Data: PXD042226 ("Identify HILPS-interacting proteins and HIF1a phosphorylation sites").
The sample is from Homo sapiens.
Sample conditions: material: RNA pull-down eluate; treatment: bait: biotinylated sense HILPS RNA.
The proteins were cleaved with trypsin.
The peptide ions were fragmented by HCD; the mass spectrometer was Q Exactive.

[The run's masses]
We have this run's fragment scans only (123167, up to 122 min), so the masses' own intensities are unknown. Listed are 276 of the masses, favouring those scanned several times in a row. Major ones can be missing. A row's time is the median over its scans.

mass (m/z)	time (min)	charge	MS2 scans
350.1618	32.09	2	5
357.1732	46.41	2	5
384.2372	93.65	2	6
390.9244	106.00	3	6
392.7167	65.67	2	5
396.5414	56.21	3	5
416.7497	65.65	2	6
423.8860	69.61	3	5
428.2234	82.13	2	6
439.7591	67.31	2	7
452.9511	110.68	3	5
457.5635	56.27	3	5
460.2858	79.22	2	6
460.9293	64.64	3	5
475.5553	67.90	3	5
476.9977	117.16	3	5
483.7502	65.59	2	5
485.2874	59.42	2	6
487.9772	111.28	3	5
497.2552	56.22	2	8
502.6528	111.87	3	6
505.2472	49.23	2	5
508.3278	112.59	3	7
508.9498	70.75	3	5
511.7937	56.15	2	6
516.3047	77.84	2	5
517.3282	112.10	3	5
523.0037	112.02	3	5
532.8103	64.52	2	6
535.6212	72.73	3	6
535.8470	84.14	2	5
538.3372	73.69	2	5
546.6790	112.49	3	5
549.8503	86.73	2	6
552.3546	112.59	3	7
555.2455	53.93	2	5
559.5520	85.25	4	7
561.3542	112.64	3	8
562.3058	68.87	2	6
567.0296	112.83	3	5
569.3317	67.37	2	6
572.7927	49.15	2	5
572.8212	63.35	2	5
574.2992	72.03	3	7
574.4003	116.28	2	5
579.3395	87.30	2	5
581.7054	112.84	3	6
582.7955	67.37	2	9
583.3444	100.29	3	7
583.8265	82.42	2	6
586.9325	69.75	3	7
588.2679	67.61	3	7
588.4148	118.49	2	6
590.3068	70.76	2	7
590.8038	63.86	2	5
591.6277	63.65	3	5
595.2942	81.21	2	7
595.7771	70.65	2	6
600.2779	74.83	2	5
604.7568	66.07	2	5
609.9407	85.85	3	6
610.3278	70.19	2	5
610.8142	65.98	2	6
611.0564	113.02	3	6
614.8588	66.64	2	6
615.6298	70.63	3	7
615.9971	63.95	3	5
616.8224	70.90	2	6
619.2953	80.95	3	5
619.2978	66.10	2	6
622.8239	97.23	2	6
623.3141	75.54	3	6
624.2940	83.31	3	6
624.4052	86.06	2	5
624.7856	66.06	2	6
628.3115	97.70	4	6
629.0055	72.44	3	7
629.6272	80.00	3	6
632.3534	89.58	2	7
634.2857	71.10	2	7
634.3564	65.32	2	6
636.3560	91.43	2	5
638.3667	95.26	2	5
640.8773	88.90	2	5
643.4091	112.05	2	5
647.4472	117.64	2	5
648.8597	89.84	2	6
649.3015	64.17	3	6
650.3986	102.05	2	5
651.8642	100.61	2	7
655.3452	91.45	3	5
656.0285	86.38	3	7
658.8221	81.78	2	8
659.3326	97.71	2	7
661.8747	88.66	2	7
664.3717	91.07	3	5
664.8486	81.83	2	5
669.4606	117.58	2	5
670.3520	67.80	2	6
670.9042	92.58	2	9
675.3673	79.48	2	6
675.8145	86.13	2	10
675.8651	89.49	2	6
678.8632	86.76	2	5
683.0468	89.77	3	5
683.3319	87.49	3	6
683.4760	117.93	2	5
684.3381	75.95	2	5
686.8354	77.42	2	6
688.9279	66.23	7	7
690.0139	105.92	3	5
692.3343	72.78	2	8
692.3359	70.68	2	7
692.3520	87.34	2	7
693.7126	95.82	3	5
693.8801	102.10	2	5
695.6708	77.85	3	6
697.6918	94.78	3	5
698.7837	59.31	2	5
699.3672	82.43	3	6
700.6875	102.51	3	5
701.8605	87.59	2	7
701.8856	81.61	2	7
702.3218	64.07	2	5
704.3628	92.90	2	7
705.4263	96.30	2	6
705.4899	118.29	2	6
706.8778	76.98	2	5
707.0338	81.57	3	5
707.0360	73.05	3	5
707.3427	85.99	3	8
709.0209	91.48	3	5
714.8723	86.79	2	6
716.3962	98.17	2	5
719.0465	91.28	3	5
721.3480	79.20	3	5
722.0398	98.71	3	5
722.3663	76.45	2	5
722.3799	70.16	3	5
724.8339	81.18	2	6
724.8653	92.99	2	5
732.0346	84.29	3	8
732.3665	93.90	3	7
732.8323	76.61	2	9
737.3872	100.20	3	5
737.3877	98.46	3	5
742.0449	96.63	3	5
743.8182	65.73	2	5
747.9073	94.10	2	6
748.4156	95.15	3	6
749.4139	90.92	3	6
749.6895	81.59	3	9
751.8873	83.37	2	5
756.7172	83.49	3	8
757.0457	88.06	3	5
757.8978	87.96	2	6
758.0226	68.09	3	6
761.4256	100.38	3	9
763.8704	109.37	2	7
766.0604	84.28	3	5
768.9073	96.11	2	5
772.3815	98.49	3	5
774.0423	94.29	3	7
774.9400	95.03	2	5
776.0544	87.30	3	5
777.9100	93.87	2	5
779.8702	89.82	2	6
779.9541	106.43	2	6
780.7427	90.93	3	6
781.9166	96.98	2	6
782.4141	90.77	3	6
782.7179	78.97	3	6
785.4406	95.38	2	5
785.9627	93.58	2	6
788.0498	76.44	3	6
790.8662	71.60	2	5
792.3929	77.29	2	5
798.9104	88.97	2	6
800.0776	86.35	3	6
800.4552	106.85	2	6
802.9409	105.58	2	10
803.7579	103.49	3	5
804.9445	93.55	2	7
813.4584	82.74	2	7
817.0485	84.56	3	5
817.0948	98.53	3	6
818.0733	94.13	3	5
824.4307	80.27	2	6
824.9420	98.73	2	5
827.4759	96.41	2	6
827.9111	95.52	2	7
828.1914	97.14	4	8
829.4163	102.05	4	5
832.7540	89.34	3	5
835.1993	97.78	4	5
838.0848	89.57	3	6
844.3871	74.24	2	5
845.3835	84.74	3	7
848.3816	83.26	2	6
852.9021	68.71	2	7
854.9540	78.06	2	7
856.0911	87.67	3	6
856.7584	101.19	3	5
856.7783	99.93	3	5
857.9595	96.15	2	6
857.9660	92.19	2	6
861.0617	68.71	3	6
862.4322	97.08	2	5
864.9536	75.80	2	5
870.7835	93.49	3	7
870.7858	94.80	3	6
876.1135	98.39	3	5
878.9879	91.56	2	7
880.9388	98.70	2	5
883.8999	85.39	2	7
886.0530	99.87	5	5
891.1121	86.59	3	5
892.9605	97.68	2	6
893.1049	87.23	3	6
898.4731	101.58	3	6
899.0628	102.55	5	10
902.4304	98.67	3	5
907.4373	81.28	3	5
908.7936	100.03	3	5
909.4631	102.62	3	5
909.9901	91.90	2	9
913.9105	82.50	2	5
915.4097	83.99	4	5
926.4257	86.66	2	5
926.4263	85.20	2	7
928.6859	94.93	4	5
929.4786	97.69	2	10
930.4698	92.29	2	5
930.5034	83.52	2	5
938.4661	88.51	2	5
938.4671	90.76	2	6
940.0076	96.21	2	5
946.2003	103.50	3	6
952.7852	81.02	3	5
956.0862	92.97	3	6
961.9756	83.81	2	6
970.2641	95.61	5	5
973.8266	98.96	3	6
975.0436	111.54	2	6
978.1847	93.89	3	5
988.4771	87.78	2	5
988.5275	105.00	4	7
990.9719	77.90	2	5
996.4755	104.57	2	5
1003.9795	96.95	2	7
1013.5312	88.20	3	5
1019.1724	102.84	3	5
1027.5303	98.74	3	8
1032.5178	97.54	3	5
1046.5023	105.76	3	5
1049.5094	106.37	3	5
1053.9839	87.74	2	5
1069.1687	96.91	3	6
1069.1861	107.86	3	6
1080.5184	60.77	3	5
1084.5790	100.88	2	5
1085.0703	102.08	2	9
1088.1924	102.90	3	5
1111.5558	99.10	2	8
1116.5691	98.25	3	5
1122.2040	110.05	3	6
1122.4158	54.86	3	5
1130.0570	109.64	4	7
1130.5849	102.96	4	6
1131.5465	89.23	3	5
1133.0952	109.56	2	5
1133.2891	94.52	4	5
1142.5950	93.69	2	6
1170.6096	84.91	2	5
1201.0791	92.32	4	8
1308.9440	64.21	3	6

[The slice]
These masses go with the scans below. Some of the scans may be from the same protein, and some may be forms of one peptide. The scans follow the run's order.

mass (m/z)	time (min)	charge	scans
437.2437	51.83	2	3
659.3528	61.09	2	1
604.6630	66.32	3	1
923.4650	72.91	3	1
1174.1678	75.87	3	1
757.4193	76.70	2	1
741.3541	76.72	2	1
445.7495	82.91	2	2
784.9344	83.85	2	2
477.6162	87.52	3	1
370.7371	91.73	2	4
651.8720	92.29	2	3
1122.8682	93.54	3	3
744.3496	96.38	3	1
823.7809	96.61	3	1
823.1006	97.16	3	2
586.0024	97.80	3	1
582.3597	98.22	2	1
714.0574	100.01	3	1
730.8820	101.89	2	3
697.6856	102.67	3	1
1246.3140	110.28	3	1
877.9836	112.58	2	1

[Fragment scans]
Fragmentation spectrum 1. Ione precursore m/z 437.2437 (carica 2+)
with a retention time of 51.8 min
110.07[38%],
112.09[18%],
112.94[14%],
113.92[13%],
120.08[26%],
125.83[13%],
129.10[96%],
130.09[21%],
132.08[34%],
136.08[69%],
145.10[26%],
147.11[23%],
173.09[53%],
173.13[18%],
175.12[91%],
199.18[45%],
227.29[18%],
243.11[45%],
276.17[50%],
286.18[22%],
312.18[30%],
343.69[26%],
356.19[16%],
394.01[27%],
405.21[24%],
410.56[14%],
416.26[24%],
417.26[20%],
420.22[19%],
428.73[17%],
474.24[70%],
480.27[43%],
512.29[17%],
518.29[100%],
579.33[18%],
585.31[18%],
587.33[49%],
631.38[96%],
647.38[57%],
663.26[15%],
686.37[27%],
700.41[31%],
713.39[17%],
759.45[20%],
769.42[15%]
Fragment assignments: immonium R-NH3 112.09, y(1) 175.12, b(2) 243.11, y(2) 276.17, b(3) 356.19, y(3) 405.21, parent-NH3++ 428.73, y(4) 518.29, y(5) 631.38, y(6) 759.45
Putative peptide: NQLLETR
P(correct): 99%

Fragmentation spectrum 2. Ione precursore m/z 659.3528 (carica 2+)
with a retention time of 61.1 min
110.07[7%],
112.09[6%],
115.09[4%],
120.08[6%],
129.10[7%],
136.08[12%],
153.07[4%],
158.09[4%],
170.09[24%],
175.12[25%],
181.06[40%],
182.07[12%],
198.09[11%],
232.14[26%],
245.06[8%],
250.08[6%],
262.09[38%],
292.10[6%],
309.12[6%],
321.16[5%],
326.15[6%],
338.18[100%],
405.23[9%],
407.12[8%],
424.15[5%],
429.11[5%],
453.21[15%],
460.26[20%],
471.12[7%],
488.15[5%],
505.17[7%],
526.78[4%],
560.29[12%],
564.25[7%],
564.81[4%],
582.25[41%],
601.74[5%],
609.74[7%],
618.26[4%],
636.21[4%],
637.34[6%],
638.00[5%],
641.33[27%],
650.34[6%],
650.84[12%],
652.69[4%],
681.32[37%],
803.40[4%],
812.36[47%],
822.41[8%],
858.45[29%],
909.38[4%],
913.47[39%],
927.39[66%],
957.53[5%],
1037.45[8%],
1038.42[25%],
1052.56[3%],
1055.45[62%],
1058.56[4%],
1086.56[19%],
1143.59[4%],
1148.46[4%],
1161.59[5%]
Fragment assignments: immonium R-NH3 112.09, immonium F 120.08, y(1)-NH3 158.09, y(1) 175.12, y(2) 232.14, b(3) 405.23, y(4) 460.26, y(9)-NH3++ 526.78, parent-H2O++ 650.34, parent-NH3++ 650.84, b(7) 858.45, y(8) 913.47, b(8) 957.53, y(9)-NH3 1052.56, b(9) 1086.56, b(10) 1143.59
Putative peptide: FTRPLQDVEGR
P(correct): 99%
Further peaks fit a co-eluting peptide: NM(ox)QDMVEDYR, charge 2, m/z 658.77; its peaks: b(2) 262.09, y(2) 338.18, y(3) 453.21, b(4) 505.17, y(4) 582.25, y(5) 681.32, y(6) 812.36, y(7) 927.39, y(8) 1055.45

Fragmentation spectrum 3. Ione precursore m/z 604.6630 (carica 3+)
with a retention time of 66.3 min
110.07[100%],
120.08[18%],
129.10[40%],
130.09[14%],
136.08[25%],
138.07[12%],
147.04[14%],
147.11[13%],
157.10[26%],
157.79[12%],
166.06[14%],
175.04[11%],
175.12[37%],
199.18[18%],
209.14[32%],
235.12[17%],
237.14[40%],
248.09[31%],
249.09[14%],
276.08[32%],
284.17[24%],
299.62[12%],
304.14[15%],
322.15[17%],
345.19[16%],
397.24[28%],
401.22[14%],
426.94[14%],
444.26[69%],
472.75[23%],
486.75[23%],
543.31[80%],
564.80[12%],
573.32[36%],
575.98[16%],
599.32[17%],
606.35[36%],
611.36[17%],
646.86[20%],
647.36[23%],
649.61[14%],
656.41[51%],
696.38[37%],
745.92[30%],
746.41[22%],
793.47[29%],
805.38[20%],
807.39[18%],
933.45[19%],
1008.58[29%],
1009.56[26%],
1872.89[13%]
Fragment assignments: immonium H 110.07, immonium F 120.08, a(2) 157.10, y(1) 175.12, internal HV-CO 209.14, internal PH 235.12, internal HV 237.14, b(3)-H2O 304.14, b(3) 322.15, y(7)++ 397.24, y(4) 444.26, y(11)-NH3++ 564.80, y(11)++ 573.32, y(12)++ 646.86, y(12)++ isotope 647.36, y(6) 656.41, y(13)++ 696.38, y(14)++ 745.92, y(7) 793.47, y(10) 1008.58
Putative peptide: SPHVVFHGSAHLVPTAR
P(correct): 99%

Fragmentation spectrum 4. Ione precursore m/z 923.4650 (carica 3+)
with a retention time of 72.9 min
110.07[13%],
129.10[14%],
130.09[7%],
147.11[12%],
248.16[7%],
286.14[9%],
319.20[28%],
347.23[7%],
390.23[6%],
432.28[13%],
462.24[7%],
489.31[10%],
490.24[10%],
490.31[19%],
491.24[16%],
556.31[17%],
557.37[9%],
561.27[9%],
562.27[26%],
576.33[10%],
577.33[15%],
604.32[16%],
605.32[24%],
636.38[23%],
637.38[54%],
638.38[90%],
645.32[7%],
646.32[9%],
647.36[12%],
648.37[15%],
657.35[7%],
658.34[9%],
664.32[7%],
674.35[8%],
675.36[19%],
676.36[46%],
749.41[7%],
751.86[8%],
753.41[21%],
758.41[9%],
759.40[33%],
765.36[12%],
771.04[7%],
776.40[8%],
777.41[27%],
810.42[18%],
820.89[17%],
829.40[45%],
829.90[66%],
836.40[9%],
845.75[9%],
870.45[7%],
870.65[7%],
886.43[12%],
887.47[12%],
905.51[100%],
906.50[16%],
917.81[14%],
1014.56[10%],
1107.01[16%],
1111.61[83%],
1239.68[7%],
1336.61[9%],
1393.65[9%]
Fragment assignments: immonium H 110.07, y(1)-H2O 129.10, y(1)-NH3 130.09, y(1) 147.11, y(3) 347.23, y(11)++ 556.31, y(5) 557.37, b(14)++ 765.36, b(15)-NH3++ 820.89, b(15)++ 829.40, b(15)++ isotope 829.90, b(8) 886.43, parent-NH3+++ 917.81, y(10) 1014.56, y(11) 1111.61
Putative peptide: RSEAEEAITSFNGHKPPGSSEPITVK
P(correct): 90%

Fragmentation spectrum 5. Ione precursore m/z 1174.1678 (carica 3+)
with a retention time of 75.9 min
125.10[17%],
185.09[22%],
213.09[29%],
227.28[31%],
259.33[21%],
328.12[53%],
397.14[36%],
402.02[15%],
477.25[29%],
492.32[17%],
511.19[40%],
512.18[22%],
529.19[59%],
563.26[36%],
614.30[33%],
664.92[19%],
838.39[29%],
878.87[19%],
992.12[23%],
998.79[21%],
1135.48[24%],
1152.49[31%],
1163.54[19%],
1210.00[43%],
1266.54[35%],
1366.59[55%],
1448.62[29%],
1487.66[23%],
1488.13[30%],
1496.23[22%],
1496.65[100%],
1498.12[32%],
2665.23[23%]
Fragment assignments: a(2) 185.09, b(2) 213.09, b(3) 328.12, b(4)-H2O 397.14, y(4) 477.25, b(5)-H2O 511.19, b(5) 529.19, y(10)++ 563.26, y(5) 614.30, y(7) 838.39, y(21)++ 1152.49, y(22)++ 1210.00, y(23)++ 1266.54, y(25)++ 1366.59, y(27)-H2O++ 1487.66, y(27)-NH3++ 1488.13, y(27)++ 1496.65
Putative peptide: DPDSNPYSLLDNTESDQ(deam)TADTDASESHHSTNR
P(correct): 45%
Alternatives: DPDSNPYSLLDN(deam)TESDQTADTDASESHHSTNR [35%]; other [20%]

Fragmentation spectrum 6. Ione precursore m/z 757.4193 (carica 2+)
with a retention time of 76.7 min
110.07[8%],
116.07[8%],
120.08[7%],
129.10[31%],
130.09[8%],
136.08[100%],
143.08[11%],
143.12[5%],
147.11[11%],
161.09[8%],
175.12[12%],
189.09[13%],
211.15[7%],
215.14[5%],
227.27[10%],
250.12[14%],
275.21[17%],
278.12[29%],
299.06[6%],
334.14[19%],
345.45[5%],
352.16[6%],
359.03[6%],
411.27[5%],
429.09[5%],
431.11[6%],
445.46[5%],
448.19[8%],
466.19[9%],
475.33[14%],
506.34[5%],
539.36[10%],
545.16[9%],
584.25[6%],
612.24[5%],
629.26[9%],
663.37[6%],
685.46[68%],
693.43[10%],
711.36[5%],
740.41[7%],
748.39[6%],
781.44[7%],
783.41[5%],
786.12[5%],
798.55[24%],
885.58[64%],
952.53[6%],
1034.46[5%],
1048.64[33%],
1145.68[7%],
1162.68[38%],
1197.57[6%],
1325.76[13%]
Fragment assignments: y(1)-H2O 129.10, y(1)-NH3 130.09, immonium Y 136.08, y(1) 147.11, a(2) 161.09, b(2) 189.09, internal LP 211.15, internal IT 215.14, internal YN-CO 250.12, y(2) 275.21, internal YN 278.12, b(3)-H2O 334.14, b(3) 352.16, b(4)-H2O 448.19, b(4) 466.19, y(4) 475.33, internal PITVK 539.36, b(5)-NH3 612.24, b(5) 629.26, y(11)++ 663.37, y(6) 685.46, y(7) 798.55, y(8) 885.58, y(9) 1048.64, y(10)-NH3 1145.68, y(10) 1162.68, y(11) 1325.76
Putative peptide: STYNYSLPITVKK
P(correct): 99%

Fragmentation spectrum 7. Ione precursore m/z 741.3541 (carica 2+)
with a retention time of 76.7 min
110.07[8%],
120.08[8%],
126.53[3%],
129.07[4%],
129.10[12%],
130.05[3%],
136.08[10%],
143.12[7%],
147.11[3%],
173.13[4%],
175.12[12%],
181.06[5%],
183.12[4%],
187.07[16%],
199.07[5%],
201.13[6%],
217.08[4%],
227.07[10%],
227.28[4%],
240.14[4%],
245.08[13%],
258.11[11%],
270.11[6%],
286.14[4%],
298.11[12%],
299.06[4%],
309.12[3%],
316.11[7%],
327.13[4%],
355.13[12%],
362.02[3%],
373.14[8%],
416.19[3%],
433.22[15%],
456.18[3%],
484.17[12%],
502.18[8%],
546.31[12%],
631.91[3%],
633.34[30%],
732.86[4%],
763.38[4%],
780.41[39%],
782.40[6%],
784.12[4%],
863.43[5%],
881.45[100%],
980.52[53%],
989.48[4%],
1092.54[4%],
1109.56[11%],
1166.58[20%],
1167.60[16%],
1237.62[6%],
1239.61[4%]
Fragment assignments: immonium F 120.08, internal AG 129.07, internal VT-CO 173.13, y(1) 175.12, internal VT-H2O 183.12, internal DA 187.07, internal VT 201.13, a(2) 217.08, b(2)-H2O 227.07, b(2) 245.08, internal AGE 258.11, internal GEV 286.14, b(3)-H2O 298.11, b(3) 316.11, b(4)-H2O 355.13, b(4) 373.14, y(4)-NH3 416.19, y(4) 433.22, b(5)-H2O 484.17, b(5) 502.18, y(5) 546.31, y(6) 633.34, y(7)-NH3 763.38, y(7) 780.41, y(8)-H2O 863.43, y(8) 881.45, y(9) 980.52, y(10)-NH3 1092.54, y(10) 1109.56, y(11) 1166.58, y(12) 1237.62
Putative peptide: EDAGEVTFSLGNSR
P(correct): 99%

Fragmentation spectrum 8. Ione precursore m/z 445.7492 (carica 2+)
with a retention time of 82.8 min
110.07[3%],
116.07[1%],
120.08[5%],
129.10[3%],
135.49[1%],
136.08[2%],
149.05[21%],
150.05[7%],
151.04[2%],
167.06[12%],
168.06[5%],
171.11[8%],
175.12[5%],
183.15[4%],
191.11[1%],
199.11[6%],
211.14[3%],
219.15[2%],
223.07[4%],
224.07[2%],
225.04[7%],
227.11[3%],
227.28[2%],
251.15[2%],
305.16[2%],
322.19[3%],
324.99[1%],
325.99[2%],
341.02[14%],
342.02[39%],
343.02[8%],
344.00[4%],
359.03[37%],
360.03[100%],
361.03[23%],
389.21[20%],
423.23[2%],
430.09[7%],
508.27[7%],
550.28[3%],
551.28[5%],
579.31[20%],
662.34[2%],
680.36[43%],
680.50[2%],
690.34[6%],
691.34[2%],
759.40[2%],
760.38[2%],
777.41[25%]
Fragment assignments: immonium F 120.08, y(1) 175.12, a(2) 183.15, b(2) 211.14, y(2)-NH3 305.16, y(2) 322.19, y(6)++ 389.21, y(3) 508.27, y(4) 579.31, y(5)-H2O 662.34, y(5) 680.36, y(6)-H2O 759.40, y(6)-NH3 760.38, y(6) 777.41
Putative peptide: IPTAWFR
P(correct): 99%

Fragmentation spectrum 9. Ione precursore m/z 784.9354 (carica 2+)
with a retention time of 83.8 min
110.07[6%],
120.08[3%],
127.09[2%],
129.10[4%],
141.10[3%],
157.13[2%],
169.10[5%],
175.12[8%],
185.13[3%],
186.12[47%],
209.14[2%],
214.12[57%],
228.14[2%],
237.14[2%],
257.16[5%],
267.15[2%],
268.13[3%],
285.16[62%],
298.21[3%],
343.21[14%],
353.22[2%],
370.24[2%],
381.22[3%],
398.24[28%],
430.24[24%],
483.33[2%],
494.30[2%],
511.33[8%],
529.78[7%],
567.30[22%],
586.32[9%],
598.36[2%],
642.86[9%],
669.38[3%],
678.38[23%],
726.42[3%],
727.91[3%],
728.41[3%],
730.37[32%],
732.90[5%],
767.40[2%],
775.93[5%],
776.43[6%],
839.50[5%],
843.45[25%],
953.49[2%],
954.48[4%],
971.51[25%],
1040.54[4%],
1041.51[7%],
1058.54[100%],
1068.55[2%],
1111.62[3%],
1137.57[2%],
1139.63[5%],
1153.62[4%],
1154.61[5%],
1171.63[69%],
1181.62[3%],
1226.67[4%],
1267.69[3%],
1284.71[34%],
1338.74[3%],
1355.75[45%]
Fragment assignments: immonium H 110.07, internal PA-CO 141.10, internal AL-CO 157.13, internal PA 169.10, y(1) 175.12, internal AL 185.13, a(2) 186.12, b(2) 214.12, a(3) 257.16, b(3)-H2O 267.15, b(3)-NH3 268.13, b(3) 285.16, internal ALL 298.21, y(3) 343.21, a(4) 370.24, b(4)-NH3 381.22, b(4) 398.24, y(4) 430.24, a(5) 483.33, b(5)-NH3 494.30, b(5) 511.33, y(9)++ 529.78, y(5) 567.30, y(10)++ 586.32, b(6) 598.36, y(11)++ 642.86, y(12)-H2O++ 669.38, y(12)++ 678.38, b(7) 726.42, y(13)++ 727.91, y(13)++ isotope 728.41, y(6) 730.37, parent-H2O++ 775.93, parent-NH3++ 776.43, b(8) 839.50, y(7) 843.45, y(8)-NH3 954.48, y(8) 971.51, y(9)-H2O 1040.54, y(9)-NH3 1041.51, y(9) 1058.54, b(10) 1139.63, y(10)-H2O 1153.62, y(10)-NH3 1154.61, y(10) 1171.63, b(11) 1226.67, y(11)-NH3 1267.69, y(11) 1284.71, y(12) 1355.75
Putative peptide: NVALLSQLYHSPAR
P(correct): 99%

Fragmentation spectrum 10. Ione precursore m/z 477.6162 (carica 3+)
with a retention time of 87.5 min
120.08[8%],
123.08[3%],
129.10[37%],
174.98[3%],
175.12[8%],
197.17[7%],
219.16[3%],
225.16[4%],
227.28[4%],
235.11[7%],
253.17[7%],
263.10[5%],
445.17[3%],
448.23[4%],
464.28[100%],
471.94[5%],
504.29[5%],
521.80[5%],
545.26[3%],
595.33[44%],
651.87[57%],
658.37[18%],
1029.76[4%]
Fragment assignments: immonium F 120.08, y(1) 175.12, b(2)-NH3 225.16, internal FD-CO 235.11, internal FD 263.10, y(3) 448.23, y(7)++ 464.28, parent-NH3+++ 471.94, b(4) 504.29, y(8)++ 521.80, y(9)++ 595.33, y(10)++ 651.87, y(5) 658.37
Putative peptide: KLFDIRPIWSR
P(correct): 99%

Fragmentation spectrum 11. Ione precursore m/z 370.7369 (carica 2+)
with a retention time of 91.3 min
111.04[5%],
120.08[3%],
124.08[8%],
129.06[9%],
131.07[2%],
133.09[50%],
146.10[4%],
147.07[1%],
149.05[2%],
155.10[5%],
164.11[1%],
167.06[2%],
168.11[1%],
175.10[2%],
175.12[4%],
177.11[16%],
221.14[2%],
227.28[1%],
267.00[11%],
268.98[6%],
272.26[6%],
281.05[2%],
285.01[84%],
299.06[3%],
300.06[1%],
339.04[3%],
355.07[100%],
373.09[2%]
Fragment assignments: no assignments
Putative peptide: not identified

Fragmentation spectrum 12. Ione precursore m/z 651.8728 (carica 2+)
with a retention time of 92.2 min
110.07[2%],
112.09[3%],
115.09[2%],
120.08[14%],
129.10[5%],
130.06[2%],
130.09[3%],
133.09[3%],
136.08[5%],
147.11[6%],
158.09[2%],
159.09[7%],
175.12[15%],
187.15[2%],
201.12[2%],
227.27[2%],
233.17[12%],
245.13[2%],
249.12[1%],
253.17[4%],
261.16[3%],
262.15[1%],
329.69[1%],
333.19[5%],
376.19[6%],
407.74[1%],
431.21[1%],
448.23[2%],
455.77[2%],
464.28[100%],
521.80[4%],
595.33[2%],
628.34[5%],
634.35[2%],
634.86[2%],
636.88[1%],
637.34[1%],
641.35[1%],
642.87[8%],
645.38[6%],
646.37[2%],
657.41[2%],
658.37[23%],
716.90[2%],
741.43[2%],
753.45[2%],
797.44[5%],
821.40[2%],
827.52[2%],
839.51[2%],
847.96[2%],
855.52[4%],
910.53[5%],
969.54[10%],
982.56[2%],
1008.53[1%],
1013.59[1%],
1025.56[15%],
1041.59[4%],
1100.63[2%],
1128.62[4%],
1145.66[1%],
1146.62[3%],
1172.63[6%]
Relative to scan 10, this peptide measures about 128.10 Da lighter. Recurring here: scan 10's y(1), y(3), y(5), y(7)++, y(8)++ and y(9)++. Moved by the same mass: scan 10's b(4) to 376.19 (b(3) here).
Fragment assignments: immonium R-NH3 112.09, immonium F 120.08, y(1)-NH3 158.09, immonium W 159.09, y(1) 175.12, a(2) 233.17, y(2)-NH3 245.13, b(2) 261.16, y(2) 262.15, y(5)++ 329.69, b(3) 376.19, y(6)++ 407.74, y(3)-NH3 431.21, y(3) 448.23, y(7)-NH3++ 455.77, y(7)++ 464.28, y(8)++ 521.80, y(9)++ 595.33, b(5)-NH3 628.34, y(5)-NH3 641.35, parent-H2O++ 642.87, b(5) 645.38, y(5) 658.37, y(6)-NH3 797.44, a(7) 827.52, b(7) 855.52, y(7)-NH3 910.53, a(8) 1013.59, y(8)-NH3 1025.56, b(8) 1041.59, a(9) 1100.63, b(9) 1128.62, y(9)-NH3 1172.63
Putative peptide: LFDIRPIWSR
P(correct): 99%

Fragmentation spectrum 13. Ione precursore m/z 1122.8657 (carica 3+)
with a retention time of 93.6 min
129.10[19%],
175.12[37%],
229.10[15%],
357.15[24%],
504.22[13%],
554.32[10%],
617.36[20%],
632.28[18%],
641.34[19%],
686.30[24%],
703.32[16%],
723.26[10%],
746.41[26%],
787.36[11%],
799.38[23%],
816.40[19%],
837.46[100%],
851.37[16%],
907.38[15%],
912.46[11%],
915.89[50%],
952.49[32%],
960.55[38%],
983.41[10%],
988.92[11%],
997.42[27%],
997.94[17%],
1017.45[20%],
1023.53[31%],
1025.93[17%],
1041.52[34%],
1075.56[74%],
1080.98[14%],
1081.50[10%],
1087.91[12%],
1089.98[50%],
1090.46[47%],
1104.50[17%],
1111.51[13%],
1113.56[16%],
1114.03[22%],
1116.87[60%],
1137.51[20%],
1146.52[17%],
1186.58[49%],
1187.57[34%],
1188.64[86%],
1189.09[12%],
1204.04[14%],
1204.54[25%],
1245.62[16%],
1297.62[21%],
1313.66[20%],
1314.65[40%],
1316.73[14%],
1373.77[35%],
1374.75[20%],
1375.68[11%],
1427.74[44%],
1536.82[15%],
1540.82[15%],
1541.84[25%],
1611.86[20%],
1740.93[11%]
Fragment assignments: y(1) 175.12, y(5) 617.36, b(6)-H2O 723.26, y(6) 746.41, b(13)++ 851.37, b(14)-NH3++ 907.38, b(14)++ 915.89, y(8) 960.55, b(15)-NH3++ 988.92, b(15)++ 997.42, b(16)++ 1025.93, y(25)+++ 1041.52, y(9) 1075.56, b(17)-H2O++ 1080.98, b(17)++ 1089.98, parent-H2O+++ 1116.87, b(18)-H2O++ 1137.51, b(18)++ 1146.52, y(10) 1188.64, b(19)++ 1204.04, b(19)++ isotope 1204.54, y(21)++ 1313.66, y(11) 1316.73, y(12) 1373.77, y(13) 1536.82
Putative peptide: EDTEEHHLRDYFEEYGKIDTIEIITDR
P(correct): 90%

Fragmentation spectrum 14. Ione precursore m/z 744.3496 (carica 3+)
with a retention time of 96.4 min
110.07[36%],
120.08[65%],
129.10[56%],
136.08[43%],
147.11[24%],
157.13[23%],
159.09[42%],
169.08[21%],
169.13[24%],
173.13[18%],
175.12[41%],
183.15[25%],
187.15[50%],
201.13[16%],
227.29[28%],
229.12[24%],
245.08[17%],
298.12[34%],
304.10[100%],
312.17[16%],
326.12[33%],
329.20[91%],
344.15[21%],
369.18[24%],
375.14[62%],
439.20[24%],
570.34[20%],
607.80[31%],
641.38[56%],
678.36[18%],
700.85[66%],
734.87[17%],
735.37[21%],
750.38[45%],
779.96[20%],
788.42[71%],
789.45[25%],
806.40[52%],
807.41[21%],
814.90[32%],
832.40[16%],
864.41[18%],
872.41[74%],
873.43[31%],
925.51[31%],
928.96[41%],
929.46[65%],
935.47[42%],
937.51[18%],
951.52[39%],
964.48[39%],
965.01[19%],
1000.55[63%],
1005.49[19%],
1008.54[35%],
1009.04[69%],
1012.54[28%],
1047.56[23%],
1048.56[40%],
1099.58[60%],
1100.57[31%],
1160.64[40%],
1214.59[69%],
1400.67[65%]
Fragment assignments: immonium H 110.07, immonium F 120.08, immonium W 159.09, y(1) 175.12, internal LD-CO 201.13, internal LD 229.12, internal DE 245.08, b(3) 304.10, y(3)-NH3 312.17, y(3) 329.20, internal DEV 344.15, b(4) 375.14, y(5) 570.34, y(11)++ 607.80, y(6) 641.38, y(12)++ 700.85, y(13)++ 750.38, y(14)-NH3++ 806.40, y(14)++ 814.90, y(15)++ 872.41, y(8) 925.51, y(16)++ 928.96, y(16)++ isotope 929.46, y(17)++ 964.48, y(9) 1012.54, y(10) 1099.58, y(11) 1214.59, y(12) 1400.67
Putative peptide: DGMALDEVWDSSHFALQPGR
P(correct): 99%

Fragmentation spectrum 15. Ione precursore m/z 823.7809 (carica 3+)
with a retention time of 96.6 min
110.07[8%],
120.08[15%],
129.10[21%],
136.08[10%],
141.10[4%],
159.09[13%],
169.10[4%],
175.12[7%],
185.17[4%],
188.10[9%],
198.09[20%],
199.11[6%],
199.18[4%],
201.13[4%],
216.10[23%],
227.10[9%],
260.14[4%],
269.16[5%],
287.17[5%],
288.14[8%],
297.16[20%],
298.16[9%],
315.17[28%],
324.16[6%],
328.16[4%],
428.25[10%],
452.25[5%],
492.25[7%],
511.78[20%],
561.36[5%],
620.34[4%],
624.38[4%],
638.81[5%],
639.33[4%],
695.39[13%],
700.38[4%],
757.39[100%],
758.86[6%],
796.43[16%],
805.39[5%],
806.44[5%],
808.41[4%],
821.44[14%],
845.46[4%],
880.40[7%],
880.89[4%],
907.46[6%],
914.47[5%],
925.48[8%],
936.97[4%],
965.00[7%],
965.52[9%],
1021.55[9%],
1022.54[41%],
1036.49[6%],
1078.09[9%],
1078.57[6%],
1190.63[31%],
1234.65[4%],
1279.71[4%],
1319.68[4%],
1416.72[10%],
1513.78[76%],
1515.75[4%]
Fragment assignments: immonium F 120.08, immonium Y 136.08, internal PA-CO 141.10, immonium W 159.09, internal PA 169.10, y(1) 175.12, a(2) 188.10, b(2)-H2O 198.09, internal TP 199.11, internal TV 201.13, b(2) 216.10, internal PE 227.10, internal TW-CO 260.14, a(3) 287.17, internal TW 288.14, b(3)-H2O 297.16, b(3) 315.17, internal PPE 324.16, b(4) 428.25, internal KPPE 452.25, internal PPEPA 492.25, y(8)++ 511.78, b(6)-H2O 624.38, y(5) 695.39, y(13)++ 757.39, y(6) 796.43, y(14)++ 821.44, y(7)-H2O 907.46, y(15)++ 914.47, y(7) 925.48, y(16)++ 965.00, y(17)++ 1021.55, y(8) 1022.54, y(18)++ 1078.09, y(10) 1190.63, b(11) 1279.71, y(11) 1319.68, y(12) 1416.72, y(13) 1513.78
Putative peptide: NTVLLTWKPPEPAPETPFIYR
P(correct): 99%

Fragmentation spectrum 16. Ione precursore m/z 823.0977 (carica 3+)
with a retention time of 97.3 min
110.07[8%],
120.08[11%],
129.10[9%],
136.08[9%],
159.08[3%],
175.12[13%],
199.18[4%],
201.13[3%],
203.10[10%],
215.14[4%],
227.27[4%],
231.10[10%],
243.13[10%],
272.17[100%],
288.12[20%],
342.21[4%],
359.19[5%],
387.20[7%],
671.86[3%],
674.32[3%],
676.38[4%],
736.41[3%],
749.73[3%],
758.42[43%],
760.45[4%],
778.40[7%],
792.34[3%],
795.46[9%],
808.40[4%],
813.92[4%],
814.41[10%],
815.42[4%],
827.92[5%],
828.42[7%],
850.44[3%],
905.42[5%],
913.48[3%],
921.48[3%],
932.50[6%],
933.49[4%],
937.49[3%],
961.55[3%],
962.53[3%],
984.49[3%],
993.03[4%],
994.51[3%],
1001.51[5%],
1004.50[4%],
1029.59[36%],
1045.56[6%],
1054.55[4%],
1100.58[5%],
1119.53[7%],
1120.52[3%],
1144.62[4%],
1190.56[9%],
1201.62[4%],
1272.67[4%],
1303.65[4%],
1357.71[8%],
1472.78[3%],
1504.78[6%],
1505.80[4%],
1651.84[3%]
Fragment assignments: immonium H 110.07, immonium F 120.08, internal SA 159.08, y(1) 175.12, internal VT 201.13, a(2) 203.10, b(2) 231.10, y(2) 272.17, b(3) 288.12, y(3) 387.20, b(7)-H2O 674.32, y(6) 736.41, y(9) 1029.59, y(10) 1144.62, y(11) 1272.67
Putative peptide: TEGVSAFFGVTVQDPPVHIVDPR
P(correct): 90%

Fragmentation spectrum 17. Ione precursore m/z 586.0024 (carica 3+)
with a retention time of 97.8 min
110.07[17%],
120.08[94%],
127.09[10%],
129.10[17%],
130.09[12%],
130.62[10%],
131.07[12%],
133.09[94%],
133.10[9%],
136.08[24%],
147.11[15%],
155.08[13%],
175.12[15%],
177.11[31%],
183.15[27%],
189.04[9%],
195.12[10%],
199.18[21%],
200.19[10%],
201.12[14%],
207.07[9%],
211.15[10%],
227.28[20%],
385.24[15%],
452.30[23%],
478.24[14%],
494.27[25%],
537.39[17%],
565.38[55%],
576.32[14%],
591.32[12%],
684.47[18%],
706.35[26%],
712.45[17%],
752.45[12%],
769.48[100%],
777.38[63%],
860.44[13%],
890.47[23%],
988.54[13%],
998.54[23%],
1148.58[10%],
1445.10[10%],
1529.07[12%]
Fragment assignments: immonium F 120.08, internal GP-CO 127.09, y(1)-H2O 129.10, y(1)-NH3 130.09, y(1) 147.11, internal GP 155.08, internal PI-CO 183.15, internal PI 211.15, b(7)++ 385.24, b(4) 452.30, y(4) 478.24, y(9)++ 494.27, a(5) 537.39, b(5) 565.38, y(5) 591.32, y(6) 706.35, b(6) 712.45, b(7)-NH3 752.45, b(7) 769.48, y(7) 777.38, y(8) 890.47
Putative peptide: RPVVLFGPIADIAMEK
P(correct): 99%

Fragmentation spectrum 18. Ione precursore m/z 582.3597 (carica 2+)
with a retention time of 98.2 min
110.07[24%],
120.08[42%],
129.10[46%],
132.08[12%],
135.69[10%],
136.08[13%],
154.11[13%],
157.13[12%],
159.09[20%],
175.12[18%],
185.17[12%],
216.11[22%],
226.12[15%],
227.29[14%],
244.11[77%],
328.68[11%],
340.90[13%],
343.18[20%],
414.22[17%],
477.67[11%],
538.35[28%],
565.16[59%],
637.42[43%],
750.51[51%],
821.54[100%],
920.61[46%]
Fragment assignments: immonium H 110.07, immonium W 159.09, y(1) 175.12, a(2) 216.11, b(2) 244.11, b(3) 343.18, b(4) 414.22, y(4) 538.35, y(5) 637.42, y(6) 750.51, y(7) 821.54, y(8) 920.61
Putative peptide: GWVALVLHLR
P(correct): 99%

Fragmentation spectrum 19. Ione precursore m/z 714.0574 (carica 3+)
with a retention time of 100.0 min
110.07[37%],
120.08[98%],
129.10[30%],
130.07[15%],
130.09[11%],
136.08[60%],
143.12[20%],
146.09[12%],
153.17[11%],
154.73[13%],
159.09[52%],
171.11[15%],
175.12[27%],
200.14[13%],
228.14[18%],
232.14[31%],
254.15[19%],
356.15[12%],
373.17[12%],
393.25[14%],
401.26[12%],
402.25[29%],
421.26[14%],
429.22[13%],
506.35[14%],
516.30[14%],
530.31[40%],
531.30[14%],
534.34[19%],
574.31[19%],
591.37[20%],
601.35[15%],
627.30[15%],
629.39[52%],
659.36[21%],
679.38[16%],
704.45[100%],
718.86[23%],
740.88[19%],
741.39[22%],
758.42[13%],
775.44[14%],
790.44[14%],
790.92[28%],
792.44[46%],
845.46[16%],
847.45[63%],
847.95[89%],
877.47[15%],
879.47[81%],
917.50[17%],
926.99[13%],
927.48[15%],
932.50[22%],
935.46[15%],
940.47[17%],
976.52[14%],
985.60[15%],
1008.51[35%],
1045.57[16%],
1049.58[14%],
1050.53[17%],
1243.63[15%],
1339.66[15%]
Fragment assignments: immonium H 110.07, immonium F 120.08, immonium Y 136.08, a(2) 143.12, b(2) 171.11, y(1) 175.12, internal VQ-CO 200.14, internal VQ 228.14, y(2) 232.14, b(8)++ 401.26, y(4) 402.25, b(4) 421.26, internal PPSF 429.22, a(5) 506.35, y(5) 530.31, b(5) 534.34, b(6) 591.37, y(6) 629.39, b(7) 704.45, y(13)++ 718.86, y(7) 792.44, y(8) 879.47, y(18)-H2O++ 976.52, b(10) 985.60, y(9) 1008.51, y(12) 1339.66
Putative peptide: AVLHLGLPPSFESYVQAVGR
P(correct): 99%

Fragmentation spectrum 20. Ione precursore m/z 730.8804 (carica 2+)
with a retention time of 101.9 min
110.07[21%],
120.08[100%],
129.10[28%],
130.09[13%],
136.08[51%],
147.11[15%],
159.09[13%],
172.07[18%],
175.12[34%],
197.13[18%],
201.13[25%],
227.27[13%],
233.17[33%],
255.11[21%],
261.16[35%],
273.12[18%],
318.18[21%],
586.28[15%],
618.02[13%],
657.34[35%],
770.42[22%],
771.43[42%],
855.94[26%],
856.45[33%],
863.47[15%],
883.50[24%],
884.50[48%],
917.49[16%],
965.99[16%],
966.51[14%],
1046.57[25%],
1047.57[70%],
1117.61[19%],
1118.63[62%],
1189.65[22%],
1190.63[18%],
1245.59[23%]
Fragment assignments: immonium F 120.08, immonium Y 136.08, b(2) 172.07, y(1) 175.12, b(3)-H2O 255.11, b(3) 273.12, y(5) 657.34, y(6) 770.42, y(7) 883.50, y(8) 1046.57, y(9) 1117.61
Putative peptide: GNTAAYLLYAFTR
P(correct): 99%

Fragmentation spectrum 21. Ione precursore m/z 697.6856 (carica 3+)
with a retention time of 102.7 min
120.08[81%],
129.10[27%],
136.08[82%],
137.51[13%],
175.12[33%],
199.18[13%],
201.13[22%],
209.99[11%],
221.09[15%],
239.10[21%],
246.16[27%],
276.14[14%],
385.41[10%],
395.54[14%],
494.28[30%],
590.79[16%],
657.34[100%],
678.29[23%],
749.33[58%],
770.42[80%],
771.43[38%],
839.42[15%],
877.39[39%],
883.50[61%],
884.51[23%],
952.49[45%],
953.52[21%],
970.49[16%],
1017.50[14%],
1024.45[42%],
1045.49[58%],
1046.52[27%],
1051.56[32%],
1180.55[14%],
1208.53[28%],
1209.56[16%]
Relative to scan 20, the neutral mass is about 630.29 Da heavier. Recurring here: that scan's y(1), y(5), y(6) and y(7).
Fragment assignments: immonium F 120.08, immonium Y 136.08, y(1) 175.12, y(4) 494.28, y(5) 657.34, y(6) 770.42, y(7) 883.50, b(10) 1045.49, a(11) 1180.55, b(11) 1208.53
Putative peptide: MLDDRGNTAAYLLYAFTR
P(correct): 90%

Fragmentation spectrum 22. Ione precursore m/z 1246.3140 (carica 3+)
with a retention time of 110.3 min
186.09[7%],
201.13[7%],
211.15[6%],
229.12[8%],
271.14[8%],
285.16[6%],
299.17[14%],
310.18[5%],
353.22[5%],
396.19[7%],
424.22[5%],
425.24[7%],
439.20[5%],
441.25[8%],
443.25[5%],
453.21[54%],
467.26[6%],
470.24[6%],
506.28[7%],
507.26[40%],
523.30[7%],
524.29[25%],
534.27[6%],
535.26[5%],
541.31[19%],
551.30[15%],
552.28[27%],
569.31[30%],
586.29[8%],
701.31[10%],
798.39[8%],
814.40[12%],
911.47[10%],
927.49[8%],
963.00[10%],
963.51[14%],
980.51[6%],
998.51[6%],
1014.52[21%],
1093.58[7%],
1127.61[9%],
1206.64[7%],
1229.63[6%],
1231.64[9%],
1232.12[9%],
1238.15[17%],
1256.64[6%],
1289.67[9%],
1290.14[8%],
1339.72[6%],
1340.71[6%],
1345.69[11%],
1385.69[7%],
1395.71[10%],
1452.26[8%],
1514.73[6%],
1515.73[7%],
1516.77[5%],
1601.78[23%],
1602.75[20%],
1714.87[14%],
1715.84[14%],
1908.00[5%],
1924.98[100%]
Fragment assignments: internal NGV 271.14, internal GLN 285.16, internal QGL 299.17, y(2) 310.18, internal ILSE 443.25, y(4) 586.29, y(5) 701.31, y(6) 814.40, y(7) 927.49, y(16)++ 963.00, y(16)++ isotope 963.51, y(8) 1014.52, y(9) 1127.61, b(23)-NH3++ 1231.64, y(22)-H2O++ 1238.15, y(10) 1256.64, y(11) 1385.69, b(26)-H2O++ 1395.71, b(27)-H2O++ 1452.26, y(12) 1514.73, y(12) isotope 1515.73, y(13) 1601.78, y(14) 1714.87, b(18) 1908.00, y(16) 1924.98
Putative peptide: LGDDEVRTDLKQGLNGVPILSEEELSLLDEFYK with an M+2 precursor
P(correct): 75%
Alternatives: LGDDEVRTDLKQGLN(deam)GVPILSEEELSLLDEFYK with an M+1 precursor [15%]

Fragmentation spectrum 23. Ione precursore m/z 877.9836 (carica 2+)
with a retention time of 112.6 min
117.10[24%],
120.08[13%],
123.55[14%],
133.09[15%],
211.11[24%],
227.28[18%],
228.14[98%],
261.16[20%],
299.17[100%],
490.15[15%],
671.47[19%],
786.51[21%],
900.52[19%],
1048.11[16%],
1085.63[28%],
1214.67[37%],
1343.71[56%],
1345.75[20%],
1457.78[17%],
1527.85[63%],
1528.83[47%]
Fragment assignments: b(2)-NH3 211.11, b(2) 228.14, b(3) 299.17, y(9) 1214.67, y(10) 1343.71, y(12) 1527.85
Putative peptide: VQALEQRNQLLE(cam)TR
P(correct): 20%
Alternatives: VQALE(cam)QRNQLLETR [15%]; other [65%]

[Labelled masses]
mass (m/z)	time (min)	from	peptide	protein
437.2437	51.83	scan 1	NQLLETR	KRT80 (or a close relative), a contaminant
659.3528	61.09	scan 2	FTRPLQDVEGR	OBSL1
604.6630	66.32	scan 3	SPHVVFHGSAHLVPTAR	OBSL1
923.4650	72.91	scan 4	RSEAEEAITSFNGHKPPGSSEPITVK	ELAVL1
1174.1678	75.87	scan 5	DPDSNPYSLLDNTESDQ(deam)TADTDASESHHSTNR (only a guess)	FXR1, if the peptide is right
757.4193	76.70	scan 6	STYNYSLPITVKK	GTF3C5
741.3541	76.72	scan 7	EDAGEVTFSLGNSR	OBSL1
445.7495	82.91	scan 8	IPTAWFR	OBSL1
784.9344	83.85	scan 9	NVALLSQLYHSPAR	ELAVL1
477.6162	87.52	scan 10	KLFDIRPIWSR	GTF3C5
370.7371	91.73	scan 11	unknown	-
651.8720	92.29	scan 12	LFDIRPIWSR	GTF3C5
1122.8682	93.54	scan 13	EDTEEHHLRDYFEEYGKIDTIEIITDR	HNRNPA2B1
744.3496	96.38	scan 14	DGMALDEVWDSSHFALQPGR	OBSL1
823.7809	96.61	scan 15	NTVLLTWKPPEPAPETPFIYR	OBSL1
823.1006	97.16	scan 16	TEGVSAFFGVTVQDPPVHIVDPR	OBSL1
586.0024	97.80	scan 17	RPVVLFGPIADIAMEK	TJP2
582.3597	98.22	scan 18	GWVALVLHLR	REPIN1
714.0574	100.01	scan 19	AVLHLGLPPSFESYVQAVGR	RECQL4
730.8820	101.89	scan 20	GNTAAYLLYAFTR	RARS1
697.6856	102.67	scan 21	MLDDRGNTAAYLLYAFTR	RARS1
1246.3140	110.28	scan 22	LGDDEVRTDLKQGLNGVPILSEEELSLLDEFYK with an M+2 precursor (uncertain)	CAPRIN1
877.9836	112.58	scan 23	VQALEQRNQLLE(cam)TR (only a guess)	KRT80 (or a close relative), a contaminant, if the peptide is right

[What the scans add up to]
- Scans 2, 3, 7, 8, 14, 15 and 16: 7 peptides of Obscurin-like protein 1 (OBSL1, O75147). These scans cover residues 164-183, 343-353, 369-375, 490-503, 532-552, 601-617 and 790-812 of its 1896 residues.
- Scans 4 and 9: 2 peptides of ELAV-like protein 1 (ELAVL1, Q15717). These scans cover residues 157-182 and 192-205 of its 326 residues.
- Scans 6, 10 and 12: 3 peptides of General transcription factor 3C polypeptide 5 (GTF3C5, Q9Y5Q8). These scans cover residues 256-266 and 343-355 of its 519 residues.
- Scans 20 and 21: 2 peptides of Arginine--tRNA ligase, cytoplasmic (RARS1, P54136). These scans cover residues 523-540 of its 660 residues.